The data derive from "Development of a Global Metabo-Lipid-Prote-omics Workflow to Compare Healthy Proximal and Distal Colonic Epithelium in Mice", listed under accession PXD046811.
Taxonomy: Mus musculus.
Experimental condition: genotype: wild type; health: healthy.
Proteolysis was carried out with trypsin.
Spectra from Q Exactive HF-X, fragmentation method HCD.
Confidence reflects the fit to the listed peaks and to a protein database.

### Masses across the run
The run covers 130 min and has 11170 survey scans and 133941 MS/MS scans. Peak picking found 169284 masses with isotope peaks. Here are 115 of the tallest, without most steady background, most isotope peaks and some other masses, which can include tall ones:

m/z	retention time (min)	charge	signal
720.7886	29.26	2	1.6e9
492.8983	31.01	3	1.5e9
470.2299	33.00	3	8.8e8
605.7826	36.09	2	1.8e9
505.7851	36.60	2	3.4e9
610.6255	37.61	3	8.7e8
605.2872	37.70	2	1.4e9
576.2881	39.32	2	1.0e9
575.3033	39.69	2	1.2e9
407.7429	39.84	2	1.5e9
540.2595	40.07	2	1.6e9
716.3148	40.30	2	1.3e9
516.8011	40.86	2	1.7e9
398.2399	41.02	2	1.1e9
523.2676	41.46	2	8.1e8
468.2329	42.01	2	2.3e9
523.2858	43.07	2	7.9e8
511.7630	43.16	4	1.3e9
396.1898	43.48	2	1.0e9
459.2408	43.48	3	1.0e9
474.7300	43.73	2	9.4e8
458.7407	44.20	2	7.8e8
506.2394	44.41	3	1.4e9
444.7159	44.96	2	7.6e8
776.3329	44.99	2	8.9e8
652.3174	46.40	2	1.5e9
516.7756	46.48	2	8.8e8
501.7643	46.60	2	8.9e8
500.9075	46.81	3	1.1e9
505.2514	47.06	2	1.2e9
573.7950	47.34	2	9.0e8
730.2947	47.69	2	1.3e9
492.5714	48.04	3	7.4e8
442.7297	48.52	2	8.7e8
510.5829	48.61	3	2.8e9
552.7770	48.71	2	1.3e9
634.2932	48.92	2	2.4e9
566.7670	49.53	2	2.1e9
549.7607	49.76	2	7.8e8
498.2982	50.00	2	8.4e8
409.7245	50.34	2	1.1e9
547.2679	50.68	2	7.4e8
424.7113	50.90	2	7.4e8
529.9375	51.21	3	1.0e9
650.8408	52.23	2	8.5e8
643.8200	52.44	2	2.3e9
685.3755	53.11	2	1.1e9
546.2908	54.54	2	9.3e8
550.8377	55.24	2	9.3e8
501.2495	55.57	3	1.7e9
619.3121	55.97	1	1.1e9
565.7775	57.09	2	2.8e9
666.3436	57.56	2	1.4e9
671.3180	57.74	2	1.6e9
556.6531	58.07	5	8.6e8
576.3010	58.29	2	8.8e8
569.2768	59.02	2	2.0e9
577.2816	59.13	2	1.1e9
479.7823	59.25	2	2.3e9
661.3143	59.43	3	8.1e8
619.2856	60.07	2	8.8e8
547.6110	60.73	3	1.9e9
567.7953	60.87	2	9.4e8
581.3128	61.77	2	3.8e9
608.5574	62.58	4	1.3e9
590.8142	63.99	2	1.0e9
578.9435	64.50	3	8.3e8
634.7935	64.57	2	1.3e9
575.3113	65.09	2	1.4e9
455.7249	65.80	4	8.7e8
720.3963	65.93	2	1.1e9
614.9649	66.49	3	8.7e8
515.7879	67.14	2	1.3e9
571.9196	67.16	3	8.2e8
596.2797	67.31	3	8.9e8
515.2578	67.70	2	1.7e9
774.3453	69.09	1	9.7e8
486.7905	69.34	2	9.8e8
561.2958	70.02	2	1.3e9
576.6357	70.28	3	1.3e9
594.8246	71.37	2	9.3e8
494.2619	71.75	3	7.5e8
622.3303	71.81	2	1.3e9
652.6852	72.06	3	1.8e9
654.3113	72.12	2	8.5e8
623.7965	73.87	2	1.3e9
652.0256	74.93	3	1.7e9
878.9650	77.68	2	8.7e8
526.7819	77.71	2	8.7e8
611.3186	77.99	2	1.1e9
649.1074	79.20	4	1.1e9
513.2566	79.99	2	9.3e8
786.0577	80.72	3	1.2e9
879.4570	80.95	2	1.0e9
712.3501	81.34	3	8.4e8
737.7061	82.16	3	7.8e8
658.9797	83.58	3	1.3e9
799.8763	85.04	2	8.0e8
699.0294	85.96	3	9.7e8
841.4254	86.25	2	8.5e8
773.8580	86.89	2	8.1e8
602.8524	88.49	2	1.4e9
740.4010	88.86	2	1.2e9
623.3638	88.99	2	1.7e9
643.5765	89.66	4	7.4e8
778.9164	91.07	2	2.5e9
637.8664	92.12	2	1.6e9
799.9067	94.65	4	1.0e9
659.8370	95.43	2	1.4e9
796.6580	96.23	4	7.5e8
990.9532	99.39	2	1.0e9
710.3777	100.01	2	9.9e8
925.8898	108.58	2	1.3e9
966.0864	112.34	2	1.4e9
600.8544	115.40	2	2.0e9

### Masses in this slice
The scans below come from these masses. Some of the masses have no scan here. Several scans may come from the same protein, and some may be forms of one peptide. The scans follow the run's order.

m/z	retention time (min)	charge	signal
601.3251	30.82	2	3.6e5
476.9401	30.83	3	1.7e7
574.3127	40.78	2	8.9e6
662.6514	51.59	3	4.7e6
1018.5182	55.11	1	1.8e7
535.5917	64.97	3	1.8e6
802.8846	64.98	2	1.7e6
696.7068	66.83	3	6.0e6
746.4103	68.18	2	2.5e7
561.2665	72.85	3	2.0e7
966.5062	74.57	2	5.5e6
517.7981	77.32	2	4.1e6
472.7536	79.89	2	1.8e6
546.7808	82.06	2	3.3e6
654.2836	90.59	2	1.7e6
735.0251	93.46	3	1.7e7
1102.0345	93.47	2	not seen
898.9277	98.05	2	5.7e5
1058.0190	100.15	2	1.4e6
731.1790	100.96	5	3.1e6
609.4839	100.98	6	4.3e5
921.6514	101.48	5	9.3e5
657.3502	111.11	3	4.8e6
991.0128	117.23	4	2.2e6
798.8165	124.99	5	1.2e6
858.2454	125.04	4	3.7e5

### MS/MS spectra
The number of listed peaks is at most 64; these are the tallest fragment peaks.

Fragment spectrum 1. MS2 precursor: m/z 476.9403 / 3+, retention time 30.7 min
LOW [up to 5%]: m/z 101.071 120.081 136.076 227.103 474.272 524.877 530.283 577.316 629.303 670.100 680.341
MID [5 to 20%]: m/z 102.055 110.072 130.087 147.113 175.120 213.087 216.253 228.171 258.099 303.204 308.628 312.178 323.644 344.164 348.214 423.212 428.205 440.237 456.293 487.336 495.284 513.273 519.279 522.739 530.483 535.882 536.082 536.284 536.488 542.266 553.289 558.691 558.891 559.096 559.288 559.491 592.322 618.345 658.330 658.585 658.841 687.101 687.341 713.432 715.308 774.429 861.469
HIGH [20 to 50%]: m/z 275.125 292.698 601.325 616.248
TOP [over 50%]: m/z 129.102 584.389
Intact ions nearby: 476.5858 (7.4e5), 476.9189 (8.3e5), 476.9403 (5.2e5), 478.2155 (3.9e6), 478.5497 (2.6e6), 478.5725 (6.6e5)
Putative peptide: VKPDKSGVVTDGVK (99%)
Protein: Electron transfer flavoprotein subunit beta (Etfb, Q9DCW4)
Peak annotations:
129.10  y(1)-H2O
130.09  y(1)-NH3
147.11  y(1)
228.17  b(2)
303.20  y(3)
495.28  y(10)++
519.28  y(5)
592.32  b(12)++
601.33  y(12)++
618.35  y(6)
774.43  y(8)
861.47  y(9)
Further peaks fit a co-eluting peptide: HHPEDVEPALRK (3+, m/z 476.58): b(2) 275.13, y(4) 487.34, y(5) 584.39, b(5) 616.25, y(6) 713.43

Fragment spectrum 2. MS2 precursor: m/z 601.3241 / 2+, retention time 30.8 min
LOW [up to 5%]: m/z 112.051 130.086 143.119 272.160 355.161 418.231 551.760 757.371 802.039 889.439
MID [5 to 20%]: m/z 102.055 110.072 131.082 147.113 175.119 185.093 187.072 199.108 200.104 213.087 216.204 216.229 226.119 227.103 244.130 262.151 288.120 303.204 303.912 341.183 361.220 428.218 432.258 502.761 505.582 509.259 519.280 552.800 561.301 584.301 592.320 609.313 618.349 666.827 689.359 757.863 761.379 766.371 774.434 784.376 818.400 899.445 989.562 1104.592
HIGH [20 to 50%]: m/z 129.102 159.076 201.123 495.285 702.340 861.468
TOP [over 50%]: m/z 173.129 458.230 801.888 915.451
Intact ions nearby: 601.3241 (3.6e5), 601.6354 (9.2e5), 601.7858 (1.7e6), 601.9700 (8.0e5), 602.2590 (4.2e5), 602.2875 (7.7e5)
Against scan 1, this peptide measures about 227.17 Da lighter. The peaks in common include that scan's y(1), y(3), y(5), y(6), y(8), y(9) and y(10)++.
Putative peptide: PDKSGVVTDGVK (99%)
Protein: Electron transfer flavoprotein subunit beta (Etfb, Q9DCW4)
Peak annotations:
129.10  y(1)-H2O
130.09  y(1)-NH3
147.11  y(1)
185.09  a(2)
213.09  b(2)
226.12  internal SGV-H2O
244.13  internal SGV
303.20  y(3)
341.18  b(3)
418.23  y(4)
428.22  b(4)
495.29  y(10)++
519.28  y(5)
552.80  y(11)++
584.30  b(6)
592.32  precursor-H2O++
618.35  y(6)
774.43  y(8)
861.47  y(9)
899.45  b(9)
989.56  y(10)
1104.59  y(11)

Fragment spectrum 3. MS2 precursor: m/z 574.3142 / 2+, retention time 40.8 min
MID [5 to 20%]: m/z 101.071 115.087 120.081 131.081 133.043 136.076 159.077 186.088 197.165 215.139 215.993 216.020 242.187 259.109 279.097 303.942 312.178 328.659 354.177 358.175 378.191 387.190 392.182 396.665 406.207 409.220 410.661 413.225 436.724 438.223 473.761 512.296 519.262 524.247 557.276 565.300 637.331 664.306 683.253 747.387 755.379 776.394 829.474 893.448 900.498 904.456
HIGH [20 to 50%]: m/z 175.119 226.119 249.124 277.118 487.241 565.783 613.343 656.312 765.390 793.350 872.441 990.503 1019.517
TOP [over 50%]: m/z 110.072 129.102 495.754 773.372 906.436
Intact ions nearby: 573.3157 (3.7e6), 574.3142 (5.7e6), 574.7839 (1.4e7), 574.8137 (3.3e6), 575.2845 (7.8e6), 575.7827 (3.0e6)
Putative peptide: KLIETQMER (90%)
Protein: CCR4-NOT transcription complex subunit 3 (Cnot3, Q8K0V4)
Peak annotations:
101.07  imm. Q
175.12  y(1)
242.19  b(2)
565.30  precursor-H2O++
664.31  y(5)
793.35  y(6)
906.44  y(7)
1019.52  y(8)

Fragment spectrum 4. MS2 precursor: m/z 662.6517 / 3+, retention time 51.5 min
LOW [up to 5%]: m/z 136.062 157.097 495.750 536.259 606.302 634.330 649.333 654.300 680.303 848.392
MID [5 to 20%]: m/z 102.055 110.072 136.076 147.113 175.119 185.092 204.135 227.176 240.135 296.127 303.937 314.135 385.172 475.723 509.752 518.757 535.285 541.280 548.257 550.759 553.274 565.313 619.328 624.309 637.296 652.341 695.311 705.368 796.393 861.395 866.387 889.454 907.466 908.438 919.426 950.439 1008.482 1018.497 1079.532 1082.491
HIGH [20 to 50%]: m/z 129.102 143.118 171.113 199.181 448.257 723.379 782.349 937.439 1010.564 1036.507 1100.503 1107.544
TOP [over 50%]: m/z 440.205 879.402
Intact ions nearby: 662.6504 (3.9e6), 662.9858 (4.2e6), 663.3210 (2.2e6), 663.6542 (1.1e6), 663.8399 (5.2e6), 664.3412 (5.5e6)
Putative peptide: VASVAHSAPSEAPSC(cam)SPFGK (99%)
Protein: 55 kDa erythrocyte membrane protein (Mpp1, P70290)
Peak annotations:
102.06  imm. E
110.07  imm. H
129.10  y(1)-H2O
143.12  a(2)
147.11  y(1)
157.10  internal PS-CO
171.11  b(2)
185.09  internal PS
204.14  y(2)
240.14  b(3)-H2O
296.13  internal PSE-H2O
314.14  internal PSE
385.17  internal APSE
440.21  y(8)++
448.26  y(4)
475.72  y(9)++
509.75  b(11)-H2O++
518.76  b(11)++
535.29  y(5)
565.31  b(6)
634.33  b(7)-H2O
652.34  b(7)
695.31  y(6)
705.37  b(8)-H2O
723.38  b(8)
782.35  y(7)
861.40  y(8)-H2O
879.40  y(8)
889.45  b(10)-H2O
907.47  b(10)
950.44  y(9)
1018.50  b(11)-H2O
1036.51  b(11)
1107.54  b(12)

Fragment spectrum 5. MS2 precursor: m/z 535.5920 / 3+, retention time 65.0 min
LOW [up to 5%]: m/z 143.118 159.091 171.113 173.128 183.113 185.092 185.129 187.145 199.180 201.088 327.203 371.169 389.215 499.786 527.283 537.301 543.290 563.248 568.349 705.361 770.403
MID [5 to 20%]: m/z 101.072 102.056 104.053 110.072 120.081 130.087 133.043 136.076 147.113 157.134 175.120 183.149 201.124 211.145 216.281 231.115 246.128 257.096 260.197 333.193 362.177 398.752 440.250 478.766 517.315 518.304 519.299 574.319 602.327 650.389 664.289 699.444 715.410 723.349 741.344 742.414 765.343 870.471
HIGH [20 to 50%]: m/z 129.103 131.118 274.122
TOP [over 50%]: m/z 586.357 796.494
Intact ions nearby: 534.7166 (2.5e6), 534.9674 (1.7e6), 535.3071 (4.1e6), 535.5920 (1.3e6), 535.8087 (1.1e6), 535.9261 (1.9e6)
Putative peptide: KFSYQSVTTDDWK (90%)
Protein: Leukotriene A-4 hydrolase (Lta4h, P24527)
Peak annotations:
101.07  imm. Q
120.08  imm. F
129.10  y(1)-H2O
130.09  y(1)-NH3
136.08  imm. Y
147.11  y(1)
159.09  imm. W
333.19  y(2)
362.18  b(6)-H2O++
563.25  y(4)
664.29  y(5)
723.35  b(6)-H2O
765.34  y(6)

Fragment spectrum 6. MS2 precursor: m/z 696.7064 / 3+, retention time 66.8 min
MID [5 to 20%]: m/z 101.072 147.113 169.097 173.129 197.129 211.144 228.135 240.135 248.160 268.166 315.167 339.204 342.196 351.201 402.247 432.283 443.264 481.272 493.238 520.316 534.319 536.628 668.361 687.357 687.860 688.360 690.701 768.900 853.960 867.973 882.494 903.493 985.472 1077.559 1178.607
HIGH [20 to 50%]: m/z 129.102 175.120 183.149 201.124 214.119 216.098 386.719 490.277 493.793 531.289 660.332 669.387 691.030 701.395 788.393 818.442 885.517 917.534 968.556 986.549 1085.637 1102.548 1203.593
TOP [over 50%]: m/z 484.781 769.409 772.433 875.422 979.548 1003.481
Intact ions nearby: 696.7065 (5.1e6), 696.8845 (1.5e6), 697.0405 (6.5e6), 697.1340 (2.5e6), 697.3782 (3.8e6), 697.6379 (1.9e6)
Putative peptide: RTLTGTAALTVQSQEENLR (99%)
Protein: Leukotriene A-4 hydrolase (Lta4h, P24527)
Peak annotations:
101.07  imm. Q
173.13  internal TV-CO
175.12  y(1)
201.12  internal TV
216.10  internal QS
228.14  b(4)-NH3++
315.17  internal VQS
342.20  b(7)-H2O++
351.20  b(7)++
386.72  b(8)++
402.25  y(3)
443.26  b(9)++
484.78  b(10)-H2O++
493.24  y(8)-H2O++
531.29  y(4)
534.32  b(11)-H2O++
660.33  y(5)
690.70  precursor-H2O+++
691.03  precursor-NH3+++
701.40  b(7)
772.43  b(8)
788.39  y(6)
875.42  y(7)
885.52  b(9)
968.56  b(10)-H2O
985.47  y(8)-H2O
1003.48  y(8)
1085.64  b(11)
1102.55  y(9)
1203.59  y(10)

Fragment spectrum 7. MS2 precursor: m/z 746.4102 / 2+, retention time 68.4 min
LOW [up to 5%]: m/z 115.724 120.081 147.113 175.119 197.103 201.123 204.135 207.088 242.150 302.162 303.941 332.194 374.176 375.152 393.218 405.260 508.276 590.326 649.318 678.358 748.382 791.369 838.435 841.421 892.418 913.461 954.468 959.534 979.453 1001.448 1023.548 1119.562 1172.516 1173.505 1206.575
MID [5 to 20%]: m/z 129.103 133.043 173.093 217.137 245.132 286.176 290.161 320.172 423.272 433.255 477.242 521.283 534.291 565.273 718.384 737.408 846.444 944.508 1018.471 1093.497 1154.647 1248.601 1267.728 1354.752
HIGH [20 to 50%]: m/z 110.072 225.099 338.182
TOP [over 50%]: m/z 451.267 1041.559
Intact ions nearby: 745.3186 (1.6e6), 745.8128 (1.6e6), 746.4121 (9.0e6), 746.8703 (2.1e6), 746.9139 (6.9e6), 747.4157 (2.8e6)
Putative peptide: HSLLPPVVDTTQGK (99%)
Protein: Carboxylesterase 1C (Ces1c, P23953)
Peak annotations:
110.07  imm. H
129.10  y(1)-H2O
147.11  y(1)
197.10  a(2)
201.12  internal SL
204.14  y(2)
207.09  b(2)-H2O
225.10  b(2)
320.17  b(3)-H2O
332.19  y(3)
338.18  b(3)
423.27  a(4)
433.26  b(4)-H2O
451.27  b(4)
508.28  internal PPVVD
521.28  y(10)++
534.29  y(5)
649.32  y(6)
737.41  precursor-H2O++
748.38  y(7)
944.51  y(9)
1023.55  y(10)-H2O
1041.56  y(10)
1154.65  y(11)
1267.73  y(12)
1354.75  y(13)

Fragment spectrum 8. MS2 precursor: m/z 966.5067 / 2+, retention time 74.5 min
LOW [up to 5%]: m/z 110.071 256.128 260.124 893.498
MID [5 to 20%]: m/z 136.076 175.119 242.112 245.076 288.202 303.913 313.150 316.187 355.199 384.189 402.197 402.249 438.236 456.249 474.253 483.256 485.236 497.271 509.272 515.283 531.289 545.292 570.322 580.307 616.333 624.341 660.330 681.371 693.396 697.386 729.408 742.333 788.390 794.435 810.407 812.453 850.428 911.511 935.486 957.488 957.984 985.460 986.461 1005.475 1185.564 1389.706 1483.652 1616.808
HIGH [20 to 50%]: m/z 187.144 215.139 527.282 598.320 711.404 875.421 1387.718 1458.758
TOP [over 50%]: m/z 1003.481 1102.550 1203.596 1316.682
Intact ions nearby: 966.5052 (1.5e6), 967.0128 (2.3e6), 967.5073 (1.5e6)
Compared with scan 6, this peptide measures about 156.10 Da lighter. Shared peaks include that scan's y(3), y(4), y(5), y(6), y(7), y(8), y(9) and y(10). Shifted by that mass: scan 6's b(7) to 545.29 (b(6) here), b(8) to 616.33 (b(7) here), b(9) to 729.41 (b(8) here).
Putative peptide: TLTGTAALTVQSQEENLR (99%)
Protein: Leukotriene A-4 hydrolase (Lta4h, P24527)
Peak annotations:
175.12  y(1)
187.14  a(2)
215.14  b(2)
242.11  internal TGT-H2O
260.12  internal TGT
288.20  y(2)
316.19  b(3)
355.20  b(4)-H2O
402.25  y(3)
456.25  b(5)-H2O
474.25  b(5)
527.28  b(6)-H2O
531.29  y(4)
545.29  b(6)
598.32  b(7)-H2O
616.33  b(7)
660.33  y(5)
711.40  b(8)-H2O
729.41  b(8)
788.39  y(6)
812.45  b(9)-H2O
850.43  y(16)-H2O++
875.42  y(7)
957.98  precursor-NH3++
986.46  y(8)-NH3
1003.48  y(8)
1102.55  y(9)
1203.60  y(10)
1316.68  y(11)
1387.72  y(12)
1458.76  y(13)

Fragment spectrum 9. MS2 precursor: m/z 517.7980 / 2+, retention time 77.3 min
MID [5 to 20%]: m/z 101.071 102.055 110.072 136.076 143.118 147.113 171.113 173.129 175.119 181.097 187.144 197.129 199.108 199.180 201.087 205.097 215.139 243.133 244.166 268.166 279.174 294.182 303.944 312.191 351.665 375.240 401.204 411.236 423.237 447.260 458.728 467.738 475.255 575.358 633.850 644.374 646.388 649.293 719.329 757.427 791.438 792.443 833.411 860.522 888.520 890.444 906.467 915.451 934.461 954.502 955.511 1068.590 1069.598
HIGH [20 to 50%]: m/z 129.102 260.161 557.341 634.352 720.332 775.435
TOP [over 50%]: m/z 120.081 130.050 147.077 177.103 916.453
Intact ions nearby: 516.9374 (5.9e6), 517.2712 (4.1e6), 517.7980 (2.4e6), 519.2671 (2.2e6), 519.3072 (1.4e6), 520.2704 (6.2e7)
Putative peptide: KFVSLAELQ (99%)
Protein: Epoxide hydrolase 1 (Ephx1, Q9D379)
Peak annotations:
101.07  imm. Q
102.06  imm. E
120.08  imm. F
130.05  y(1)-NH3
147.08  y(1)
243.13  y(2)-NH3
260.16  y(2)
279.17  b(5)-H2O++
375.24  b(3)
401.20  internal SLAE
447.26  internal FVSL
557.34  b(5)-H2O
575.36  b(5)
646.39  b(6)
757.43  b(7)-H2O
775.44  b(7)
860.52  a(8)
888.52  b(8)

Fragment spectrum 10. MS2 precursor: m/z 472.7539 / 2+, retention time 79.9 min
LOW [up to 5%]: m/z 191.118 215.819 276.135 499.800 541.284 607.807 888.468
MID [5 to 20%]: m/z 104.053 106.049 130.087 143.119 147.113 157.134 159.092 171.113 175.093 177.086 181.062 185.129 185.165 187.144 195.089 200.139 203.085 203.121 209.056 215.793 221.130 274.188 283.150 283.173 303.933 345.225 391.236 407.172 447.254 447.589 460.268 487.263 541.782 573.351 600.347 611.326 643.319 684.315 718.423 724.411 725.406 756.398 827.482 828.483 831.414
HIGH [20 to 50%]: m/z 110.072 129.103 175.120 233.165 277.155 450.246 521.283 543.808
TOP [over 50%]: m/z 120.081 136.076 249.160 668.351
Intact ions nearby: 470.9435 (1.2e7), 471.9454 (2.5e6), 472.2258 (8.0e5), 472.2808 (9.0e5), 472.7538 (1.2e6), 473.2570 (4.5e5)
Putative peptide: LYFAGFAR (99%)
Protein: Calcineurin B homologous protein 2 (Chp2, Q9D869)
Peak annotations:
120.08  imm. F
136.08  imm. Y
175.12  y(1)
249.16  a(2)
276.14  internal FAG
277.16  b(2)
450.25  y(4)
521.28  y(5)
668.35  y(6)
831.41  y(7)

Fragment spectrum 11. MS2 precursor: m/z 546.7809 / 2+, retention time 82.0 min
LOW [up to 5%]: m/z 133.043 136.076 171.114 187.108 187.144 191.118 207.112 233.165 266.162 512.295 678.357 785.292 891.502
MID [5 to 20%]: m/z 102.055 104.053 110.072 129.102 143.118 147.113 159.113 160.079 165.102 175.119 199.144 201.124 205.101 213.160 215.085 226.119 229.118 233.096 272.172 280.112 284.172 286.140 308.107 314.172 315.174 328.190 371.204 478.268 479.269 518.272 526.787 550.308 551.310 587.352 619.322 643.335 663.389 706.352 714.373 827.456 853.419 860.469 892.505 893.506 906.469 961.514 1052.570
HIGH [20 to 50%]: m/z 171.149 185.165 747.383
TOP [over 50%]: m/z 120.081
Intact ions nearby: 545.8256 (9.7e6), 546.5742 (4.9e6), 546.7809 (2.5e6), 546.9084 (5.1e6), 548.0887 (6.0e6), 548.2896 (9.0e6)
Putative peptide: MTIC(cam)GILER (99%)
Protein: Exopolyphosphatase PRUNE1 (Prune1, Q8BIW1)
Peak annotations:
102.06  imm. E
104.05  imm. M
133.04  imm. C(cam)
175.12  y(1)
205.10  a(2)
215.09  b(2)-H2O
233.10  b(2)
587.35  y(5)
747.38  y(6)
860.47  y(7)
961.51  y(8)
Further peaks fit a co-eluting peptide: FC(cam)FSNEFSTFSHK (3+, m/z 546.57): y(1) 147.11, y(2) 284.17, b(2) 308.11, y(3) 371.20, y(4) 518.27, y(5) 619.32, y(6) 706.35, b(6) 785.29, y(7) 853.42

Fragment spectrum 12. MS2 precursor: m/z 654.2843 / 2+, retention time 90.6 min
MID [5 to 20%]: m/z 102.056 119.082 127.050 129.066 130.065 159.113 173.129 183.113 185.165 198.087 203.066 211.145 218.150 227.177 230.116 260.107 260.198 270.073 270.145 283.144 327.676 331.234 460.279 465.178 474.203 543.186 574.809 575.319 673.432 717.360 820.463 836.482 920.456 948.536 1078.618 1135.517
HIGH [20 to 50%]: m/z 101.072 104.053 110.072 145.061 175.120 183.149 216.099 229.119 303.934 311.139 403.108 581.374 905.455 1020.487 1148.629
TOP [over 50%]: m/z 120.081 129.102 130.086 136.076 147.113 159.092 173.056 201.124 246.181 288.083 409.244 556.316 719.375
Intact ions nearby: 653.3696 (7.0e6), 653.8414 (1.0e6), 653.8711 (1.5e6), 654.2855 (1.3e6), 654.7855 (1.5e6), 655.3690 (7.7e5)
Putative peptide: unidentified

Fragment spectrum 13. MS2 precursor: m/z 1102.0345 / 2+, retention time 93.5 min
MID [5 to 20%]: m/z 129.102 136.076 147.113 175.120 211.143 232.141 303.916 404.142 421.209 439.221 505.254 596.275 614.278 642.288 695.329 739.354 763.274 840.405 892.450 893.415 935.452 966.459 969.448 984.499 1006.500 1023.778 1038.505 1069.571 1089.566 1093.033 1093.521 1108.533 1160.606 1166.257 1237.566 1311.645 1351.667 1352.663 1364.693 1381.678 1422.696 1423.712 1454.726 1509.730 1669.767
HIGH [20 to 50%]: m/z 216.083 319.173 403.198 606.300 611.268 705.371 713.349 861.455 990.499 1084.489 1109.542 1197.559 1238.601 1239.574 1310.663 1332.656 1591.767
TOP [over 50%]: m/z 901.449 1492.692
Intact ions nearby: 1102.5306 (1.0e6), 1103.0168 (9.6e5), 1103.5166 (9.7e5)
Putative peptide: YGISLC(cam)QAILDETKGDYEK (99%)
Protein: Annexin A1 (Anxa1, P10107)
Peak annotations:
129.10  y(1)-H2O
136.08  imm. Y
147.11  y(1)
403.20  b(4)-H2O
421.21  b(4)
439.22  y(3)
611.27  y(5)
739.35  y(6)
840.41  y(7)
893.42  b(8)
935.45  y(16)++
969.45  y(8)
1006.50  b(9)
1084.49  y(9)
1093.03  precursor-H2O++
1093.52  precursor-NH3++
1197.56  y(10)
1310.66  y(11)
1381.68  y(12)
1492.69  y(13)-NH3
1509.73  y(13)
1669.77  y(14)
Further peaks fit a co-eluting peptide: GDSGSPLVC(cam)GDAVEGVVTWGSR (2+, m/z 1103.02): y(1) 175.12, y(3) 319.17, b(5) 404.14, y(5) 606.30, b(7) 614.28, b(8) 713.35, y(8) 861.46, y(9) 990.50, y(10) 1089.57, y(11) 1160.61, y(13) 1332.66

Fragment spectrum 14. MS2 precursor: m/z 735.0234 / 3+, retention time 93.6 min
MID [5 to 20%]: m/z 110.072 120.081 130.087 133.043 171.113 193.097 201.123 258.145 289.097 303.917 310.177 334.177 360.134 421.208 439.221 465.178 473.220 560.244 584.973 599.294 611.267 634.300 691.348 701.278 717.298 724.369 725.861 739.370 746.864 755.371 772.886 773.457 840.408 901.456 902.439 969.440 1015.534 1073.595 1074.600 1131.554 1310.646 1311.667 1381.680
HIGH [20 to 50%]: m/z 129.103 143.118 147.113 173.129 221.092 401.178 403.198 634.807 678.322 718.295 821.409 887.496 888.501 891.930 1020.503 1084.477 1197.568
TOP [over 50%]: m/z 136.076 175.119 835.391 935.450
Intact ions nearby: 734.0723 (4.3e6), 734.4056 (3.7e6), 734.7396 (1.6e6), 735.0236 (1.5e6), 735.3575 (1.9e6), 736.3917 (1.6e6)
Same neutral mass as scan 13, in a different charge state and at about the same time. Shared peaks include that scan's y(6), y(7), y(8), y(9), y(10), y(11), y(12) and y(16)++.
Putative peptide: YGISLC(cam)QAILDETKGDYEK (99%)
Protein: Annexin A1 (Anxa1, P10107)
Peak annotations:
129.10  y(1)-H2O
130.09  y(1)-NH3
133.04  imm. C(cam)
136.08  imm. Y
143.12  internal GI-CO
147.11  y(1)
171.11  internal GI
173.13  internal IS-CO
193.10  a(2)
201.12  internal IS
221.09  b(2)
258.15  y(2)-H2O
289.10  internal C(cam)Q
334.18  b(3)
360.13  internal C(cam)QA
403.20  b(4)-H2O
421.21  b(4)
439.22  y(3)
473.22  internal LC(cam)QA
599.29  y(10)++
611.27  y(5)
691.35  y(12)++
739.37  y(6)
746.86  y(13)-NH3++
755.37  y(13)++
835.39  y(14)++
840.41  y(7)
891.93  y(15)++
935.45  y(16)++
969.44  y(8)
1020.50  y(18)++
1084.48  y(9)
1197.57  y(10)
1310.65  y(11)
1381.68  y(12)

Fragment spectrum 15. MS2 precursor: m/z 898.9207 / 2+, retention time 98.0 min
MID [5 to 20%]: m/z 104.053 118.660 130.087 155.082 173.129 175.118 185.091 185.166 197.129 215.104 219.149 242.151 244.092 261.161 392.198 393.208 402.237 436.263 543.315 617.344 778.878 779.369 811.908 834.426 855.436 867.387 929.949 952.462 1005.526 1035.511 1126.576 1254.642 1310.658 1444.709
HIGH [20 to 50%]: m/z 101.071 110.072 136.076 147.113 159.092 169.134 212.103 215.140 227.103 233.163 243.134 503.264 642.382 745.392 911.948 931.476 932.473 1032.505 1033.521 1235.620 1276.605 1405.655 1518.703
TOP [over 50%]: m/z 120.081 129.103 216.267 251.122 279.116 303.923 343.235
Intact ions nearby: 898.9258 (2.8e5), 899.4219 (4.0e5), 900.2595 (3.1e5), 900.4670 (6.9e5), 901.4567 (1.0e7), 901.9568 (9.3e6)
Putative peptide: MFLEN(deam)ETWELC(cam)PVK (95%)
Protein: Syndetin (Vps50, Q8CI71)
Peak annotations:
104.05  imm. M
120.08  imm. F
129.10  y(1)-H2O
130.09  y(1)-NH3
147.11  y(1)
159.09  imm. W
251.12  a(2)
279.12  b(2)
343.24  y(3)
392.20  b(3)
503.26  y(4)
745.39  y(6)
931.48  y(7)
1032.51  y(8)
1276.61  y(10)
1405.66  y(11)
1518.70  y(12)

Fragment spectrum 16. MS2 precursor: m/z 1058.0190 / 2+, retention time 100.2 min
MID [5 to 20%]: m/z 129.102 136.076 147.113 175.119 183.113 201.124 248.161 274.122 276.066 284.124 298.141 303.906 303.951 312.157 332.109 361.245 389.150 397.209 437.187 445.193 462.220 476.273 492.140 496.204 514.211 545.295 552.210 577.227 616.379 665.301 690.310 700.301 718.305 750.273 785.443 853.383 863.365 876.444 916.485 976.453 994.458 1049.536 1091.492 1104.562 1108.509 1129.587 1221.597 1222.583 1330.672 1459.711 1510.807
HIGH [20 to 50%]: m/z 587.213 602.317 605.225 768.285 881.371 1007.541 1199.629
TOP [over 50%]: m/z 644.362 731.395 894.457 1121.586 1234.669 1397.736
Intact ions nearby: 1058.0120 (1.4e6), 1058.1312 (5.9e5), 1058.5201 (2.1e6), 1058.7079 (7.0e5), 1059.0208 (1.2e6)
Putative peptide: ISEDC(cam)LYLNIYSPADLTK (99%)
Protein: Carboxylesterase 1C (Ces1c, P23953)
Peak annotations:
129.10  y(1)-H2O
136.08  imm. Y
147.11  y(1)
183.11  b(2)-H2O
201.12  b(2)
248.16  y(2)
274.12  internal C(cam)L
276.07  internal DC(cam)
284.12  internal PAD
312.16  b(3)-H2O
332.11  internal SED
361.25  y(3)
389.15  internal DC(cam)L
397.21  internal PADL
437.19  internal C(cam)LY
445.19  b(4)
476.27  y(4)
492.14  internal SEDC(cam)
552.21  internal DC(cam)LY
577.23  a(5)
587.21  b(5)-H2O
605.23  b(5)
644.36  y(6)
690.31  a(6)
700.30  b(6)-H2O
718.31  b(6)
731.40  y(7)
863.37  b(7)-H2O
876.44  y(8)-H2O
881.37  b(7)
894.46  y(8)
976.45  b(8)-H2O
994.46  b(8)
1007.54  y(9)
1104.56  y(10)-NH3
1108.51  b(9)
1121.59  y(10)
1234.67  y(11)
1397.74  y(12)
1510.81  y(13)

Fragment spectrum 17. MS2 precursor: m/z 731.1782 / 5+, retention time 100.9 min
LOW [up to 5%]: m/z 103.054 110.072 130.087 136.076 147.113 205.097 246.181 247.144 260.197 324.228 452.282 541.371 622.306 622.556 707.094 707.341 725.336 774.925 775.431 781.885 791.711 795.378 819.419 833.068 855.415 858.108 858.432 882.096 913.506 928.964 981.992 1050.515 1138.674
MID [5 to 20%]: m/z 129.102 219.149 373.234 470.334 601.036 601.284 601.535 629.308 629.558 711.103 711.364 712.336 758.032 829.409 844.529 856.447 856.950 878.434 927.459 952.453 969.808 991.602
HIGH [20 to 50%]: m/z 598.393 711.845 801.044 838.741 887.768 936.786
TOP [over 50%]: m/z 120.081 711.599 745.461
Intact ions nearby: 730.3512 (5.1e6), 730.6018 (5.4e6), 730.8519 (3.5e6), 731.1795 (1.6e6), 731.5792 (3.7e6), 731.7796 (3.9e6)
Putative peptide: YRPSFVSDKRPQTVEGDHGDEIFFVFGAPLLK (90%)
Protein: Carboxylesterase 1C (Ces1c, P23953)
Peak annotations:
110.07  imm. H
120.08  imm. F
129.10  y(1)-H2O
130.09  y(1)-NH3
136.08  imm. Y
147.11  y(1)
205.10  internal FG
219.15  internal FV-CO
247.14  internal FV
260.20  y(2)
324.23  internal PLL
373.23  y(7)++
470.33  y(4)
541.37  y(5)
598.39  y(6)
745.46  y(7)
758.03  b(20)+++
801.04  b(21)+++
819.42  b(7)-H2O
838.74  b(22)+++
844.53  y(8)
858.11  y(23)+++
887.77  b(23)+++
936.79  b(24)+++
952.45  b(8)
969.81  b(25)+++
981.99  b(17)++
991.60  y(9)
1050.52  b(18)++
1138.67  y(10)

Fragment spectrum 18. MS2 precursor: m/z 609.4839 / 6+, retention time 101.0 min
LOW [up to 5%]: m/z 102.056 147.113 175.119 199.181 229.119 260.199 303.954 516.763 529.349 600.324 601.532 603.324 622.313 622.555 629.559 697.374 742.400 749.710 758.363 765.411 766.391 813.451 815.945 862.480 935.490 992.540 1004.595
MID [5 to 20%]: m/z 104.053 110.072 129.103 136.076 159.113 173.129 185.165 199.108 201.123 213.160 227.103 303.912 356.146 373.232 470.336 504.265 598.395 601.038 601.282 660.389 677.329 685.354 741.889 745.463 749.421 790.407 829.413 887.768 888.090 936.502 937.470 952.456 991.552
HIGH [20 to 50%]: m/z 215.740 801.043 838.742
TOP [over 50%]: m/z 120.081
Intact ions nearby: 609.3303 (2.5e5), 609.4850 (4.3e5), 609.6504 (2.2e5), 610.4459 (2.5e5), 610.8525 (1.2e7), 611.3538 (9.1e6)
The same neutral mass as scan 17, at another charge and at about the same time. The peaks in common include that scan's b(22)+++, b(23)+++, y(1), y(2), y(4), y(6), y(7) and y(7)++.
Putative peptide: YRPSFVSDKRPQTVEGDHGDEIFFVFGAPLLK (90%)
Protein: Carboxylesterase 1C (Ces1c, P23953)
Peak annotations:
102.06  imm. E
110.07  imm. H
120.08  imm. F
129.10  y(1)-H2O
136.08  imm. Y
147.11  y(1)
173.13  internal TV-CO
201.12  internal TV
229.12  internal VE
260.20  y(2)
373.23  y(7)++
470.34  y(4)
504.27  b(4)
598.40  y(6)
745.46  y(7)
801.04  b(21)+++
838.74  b(22)+++
887.77  b(23)+++
952.46  b(8)

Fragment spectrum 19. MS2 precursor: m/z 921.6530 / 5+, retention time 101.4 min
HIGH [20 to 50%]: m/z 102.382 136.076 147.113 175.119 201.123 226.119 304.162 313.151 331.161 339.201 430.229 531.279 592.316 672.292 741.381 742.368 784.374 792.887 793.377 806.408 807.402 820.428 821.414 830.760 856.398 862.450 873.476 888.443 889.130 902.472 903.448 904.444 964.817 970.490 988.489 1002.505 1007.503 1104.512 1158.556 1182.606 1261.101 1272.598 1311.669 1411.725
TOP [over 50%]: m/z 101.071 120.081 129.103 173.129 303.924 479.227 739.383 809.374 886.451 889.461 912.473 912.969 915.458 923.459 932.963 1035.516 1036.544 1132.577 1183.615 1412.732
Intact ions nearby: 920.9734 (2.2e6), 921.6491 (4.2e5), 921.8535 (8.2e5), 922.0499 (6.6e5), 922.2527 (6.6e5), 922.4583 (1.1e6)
Putative peptide: not identified

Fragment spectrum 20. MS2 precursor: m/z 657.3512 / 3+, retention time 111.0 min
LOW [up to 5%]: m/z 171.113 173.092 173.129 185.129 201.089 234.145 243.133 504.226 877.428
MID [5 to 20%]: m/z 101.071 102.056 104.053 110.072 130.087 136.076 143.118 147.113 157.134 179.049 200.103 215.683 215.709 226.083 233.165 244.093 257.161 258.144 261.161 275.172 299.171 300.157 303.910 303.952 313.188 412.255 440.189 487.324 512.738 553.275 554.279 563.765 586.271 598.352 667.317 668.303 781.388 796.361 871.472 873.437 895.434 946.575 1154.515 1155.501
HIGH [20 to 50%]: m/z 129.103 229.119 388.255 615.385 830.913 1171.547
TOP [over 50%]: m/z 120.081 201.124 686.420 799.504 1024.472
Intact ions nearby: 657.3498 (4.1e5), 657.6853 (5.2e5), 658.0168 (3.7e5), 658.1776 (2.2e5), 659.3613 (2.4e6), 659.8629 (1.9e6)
Putative peptide: DLSSHQLNEFLAQVLQK (99%)
Protein: Leukotriene A-4 hydrolase (Lta4h, P24527)
Peak annotations:
101.07  imm. Q
102.06  imm. E
110.07  imm. H
120.08  imm. F
129.10  y(1)-H2O
130.09  y(1)-NH3
147.11  y(1)
157.13  internal LA-CO
185.13  internal LA
200.10  internal AQ
201.12  a(2)
226.08  internal NE-H2O
229.12  b(2)
233.17  internal FL-CO
244.09  internal NE
257.16  y(2)-H2O
258.14  y(2)-NH3
261.16  internal FL
275.17  y(2)
299.17  internal AQV
313.19  internal LAQ
388.26  y(3)
412.26  internal LAQV
440.19  internal SSHQ
487.32  y(4)
504.23  b(9)-NH3++
512.74  b(9)++
586.27  b(10)++
598.35  y(5)-NH3
615.39  y(5)
668.30  b(6)
686.42  y(6)
781.39  b(7)
799.50  y(7)
871.47  y(15)++
877.43  b(8)-H2O
895.43  b(8)
946.58  y(8)
1024.47  b(9)
1154.52  b(10)-NH3
1171.55  b(10)

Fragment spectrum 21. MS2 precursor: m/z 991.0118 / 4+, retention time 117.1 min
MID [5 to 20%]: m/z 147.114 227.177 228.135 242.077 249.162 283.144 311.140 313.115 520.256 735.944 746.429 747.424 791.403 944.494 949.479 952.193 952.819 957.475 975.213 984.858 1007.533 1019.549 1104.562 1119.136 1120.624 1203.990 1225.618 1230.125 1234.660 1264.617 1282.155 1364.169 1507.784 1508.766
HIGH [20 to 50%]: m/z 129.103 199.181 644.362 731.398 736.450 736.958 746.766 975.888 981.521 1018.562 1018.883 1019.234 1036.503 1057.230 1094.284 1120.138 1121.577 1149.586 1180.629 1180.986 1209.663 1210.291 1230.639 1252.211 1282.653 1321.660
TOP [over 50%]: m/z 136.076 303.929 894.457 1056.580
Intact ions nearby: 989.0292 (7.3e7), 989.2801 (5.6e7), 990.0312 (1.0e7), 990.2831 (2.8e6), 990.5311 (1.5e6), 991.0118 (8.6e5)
Putative peptide: ILSDMFSTEKEILPLKISEDC(cam)LYLNIYSPADLTK at M+1 (90%)
Protein: Carboxylesterase 1C (Ces1c, P23953)
Peak annotations:
129.10  y(1)-H2O
136.08  imm. Y
147.11  y(1)
199.18  a(2)
227.18  b(2)
644.36  y(6)
731.40  y(7)
894.46  y(8)
1007.53  y(9)
1104.56  y(10)-NH3
1121.58  y(10)
1225.62  b(21)++
1234.66  y(11)
1282.16  b(22)++
1282.65  b(22)++ isotope
1507.78  b(13)

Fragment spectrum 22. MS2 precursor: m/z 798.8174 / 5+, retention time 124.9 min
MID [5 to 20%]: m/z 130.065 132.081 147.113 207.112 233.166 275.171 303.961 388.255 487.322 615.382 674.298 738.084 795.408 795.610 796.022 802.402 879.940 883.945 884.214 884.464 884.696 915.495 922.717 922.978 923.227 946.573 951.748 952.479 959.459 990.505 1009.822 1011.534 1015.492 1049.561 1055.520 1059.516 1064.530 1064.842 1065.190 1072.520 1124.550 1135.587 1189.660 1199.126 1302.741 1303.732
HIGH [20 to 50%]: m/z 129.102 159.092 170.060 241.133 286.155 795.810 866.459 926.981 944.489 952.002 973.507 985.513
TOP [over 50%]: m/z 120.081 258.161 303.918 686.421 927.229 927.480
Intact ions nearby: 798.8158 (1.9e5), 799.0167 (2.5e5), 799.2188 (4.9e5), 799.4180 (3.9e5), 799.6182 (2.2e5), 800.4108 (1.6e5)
Relative to scan 20, this peptide measures about 2020.02 Da heavier. Recurring here: that scan's y(1), y(2), y(3), y(4), y(5), y(6) and y(8).
Putative peptide: WVTAKEEDLSSFSIADLKDLSSHQLNEFLAQVLQK (99%)
Protein: Leukotriene A-4 hydrolase (Lta4h, P24527)
Peak annotations:
120.08  imm. F
129.10  y(1)-H2O
147.11  y(1)
159.09  imm. W
258.16  a(2)
275.17  y(2)
286.16  b(2)
388.26  y(3)
487.32  y(4)
615.38  y(5)
686.42  y(6)
795.41  precursor-NH3^5
795.61  precursor-NH3^5 isotope
795.81  precursor-NH3^5 2nd isotope
866.46  y(23)+++
915.50  y(24)+++
944.49  y(25)+++
946.57  y(8)
959.46  b(8)
973.51  y(26)+++
985.51  y(17)++
1015.49  b(27)+++
1049.56  y(18)++
1055.52  b(9)-NH3
1059.52  b(19)-H2O++
1064.53  b(28)+++
1072.52  b(9)
1135.59  y(30)+++
1189.66  y(10)
1199.13  y(21)++
1302.74  y(11)

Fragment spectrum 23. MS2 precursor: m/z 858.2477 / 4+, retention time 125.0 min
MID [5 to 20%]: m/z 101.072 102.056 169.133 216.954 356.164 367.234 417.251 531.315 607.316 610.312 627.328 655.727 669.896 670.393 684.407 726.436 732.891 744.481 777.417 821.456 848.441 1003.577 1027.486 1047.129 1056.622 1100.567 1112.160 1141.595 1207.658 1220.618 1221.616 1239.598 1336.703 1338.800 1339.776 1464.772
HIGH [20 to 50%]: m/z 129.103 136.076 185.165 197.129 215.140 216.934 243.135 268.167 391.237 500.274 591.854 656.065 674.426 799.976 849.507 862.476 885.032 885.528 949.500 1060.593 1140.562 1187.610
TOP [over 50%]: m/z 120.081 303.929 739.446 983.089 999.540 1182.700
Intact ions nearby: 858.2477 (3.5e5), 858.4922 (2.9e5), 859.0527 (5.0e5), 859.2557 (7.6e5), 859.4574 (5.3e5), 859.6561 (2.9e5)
Putative peptide: VLGKYISLEGFEQPVAVFLGVPFAKPPLGSLR at M+1 (90%)
Protein: Carboxylesterase 1C (Ces1c, P23953)
Peak annotations:
101.07  imm. Q
102.06  imm. E
120.08  imm. F
136.08  imm. Y
169.13  internal PV-CO
185.17  a(2)
197.13  internal PV
215.14  internal LE-CO
243.14  internal LE
268.17  internal PVA
367.23  internal PVAV
417.25  internal VAVF
591.85  y(11)++
655.73  y(19)+++
656.07  y(19)+++ isotope
669.90  y(13)++
670.39  y(13)++ isotope
674.43  b(6)
726.44  y(14)++
732.89  b(13)++
739.45  y(7)
799.98  y(15)++
849.51  y(16)++
885.03  y(17)++
885.53  y(17)++ isotope
983.09  y(19)++
1003.58  b(9)
1047.13  y(20)++
1060.59  b(10)
1182.70  y(11)
1207.66  b(11)
1336.70  b(12)
1338.80  y(13)
1464.77  b(13)

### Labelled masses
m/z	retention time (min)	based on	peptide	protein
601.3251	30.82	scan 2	PDKSGVVTDGVK	Etfb
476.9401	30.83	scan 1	VKPDKSGVVTDGVK	Etfb
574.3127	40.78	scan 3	KLIETQMER	Cnot3
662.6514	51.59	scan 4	VASVAHSAPSEAPSC(cam)SPFGK	Mpp1
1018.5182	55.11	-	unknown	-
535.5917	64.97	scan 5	KFSYQSVTTDDWK	Lta4h
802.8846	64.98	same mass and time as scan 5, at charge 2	KFSYQSVTTDDWK	Lta4h
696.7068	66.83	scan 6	RTLTGTAALTVQSQEENLR	Lta4h
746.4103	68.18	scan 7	HSLLPPVVDTTQGK	Ces1c
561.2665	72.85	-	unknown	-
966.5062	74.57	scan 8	TLTGTAALTVQSQEENLR	Lta4h
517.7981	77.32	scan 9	KFVSLAELQ	Ephx1
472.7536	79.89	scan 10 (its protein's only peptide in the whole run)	LYFAGFAR	Chp2 (rests on one peptide)
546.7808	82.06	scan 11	MTIC(cam)GILER	Prune1
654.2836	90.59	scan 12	unknown	-
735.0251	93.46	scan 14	YGISLC(cam)QAILDETKGDYEK	Anxa1
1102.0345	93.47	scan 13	YGISLC(cam)QAILDETKGDYEK	Anxa1
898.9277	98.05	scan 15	MFLEN(deam)ETWELC(cam)PVK	Vps50
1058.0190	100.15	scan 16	ISEDC(cam)LYLNIYSPADLTK	Ces1c
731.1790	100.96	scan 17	YRPSFVSDKRPQTVEGDHGDEIFFVFGAPLLK	Ces1c
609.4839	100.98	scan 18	YRPSFVSDKRPQTVEGDHGDEIFFVFGAPLLK	Ces1c
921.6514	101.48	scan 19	unknown	-
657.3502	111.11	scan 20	DLSSHQLNEFLAQVLQK	Lta4h
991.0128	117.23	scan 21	ILSDMFSTEKEILPLKISEDC(cam)LYLNIYSPADLTK at M+1	Ces1c
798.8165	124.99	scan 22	WVTAKEEDLSSFSIADLKDLSSHQLNEFLAQVLQK	Lta4h
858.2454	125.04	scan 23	VLGKYISLEGFEQPVAVFLGVPFAKPPLGSLR at M+1	Ces1c

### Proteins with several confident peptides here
- Scans 1 and 2: 2 peptides of Electron transfer flavoprotein subunit beta (Etfb, Q9DCW4). These scans cover residues 22-35 of its 255 residues.
- Scans 5, 6, 8, 20 and 22: 5 peptides of Leukotriene A-4 hydrolase (Lta4h, P24527). These scans cover residues 33-51, 414-426 and 476-510 of its 611 residues.
- Scans 7, 16, 17, 18, 21 and 23: 5 peptides of Carboxylesterase 1C (Ces1c, P23953). These scans cover residues 19-64, 96-129 and 438-469 of its 554 residues.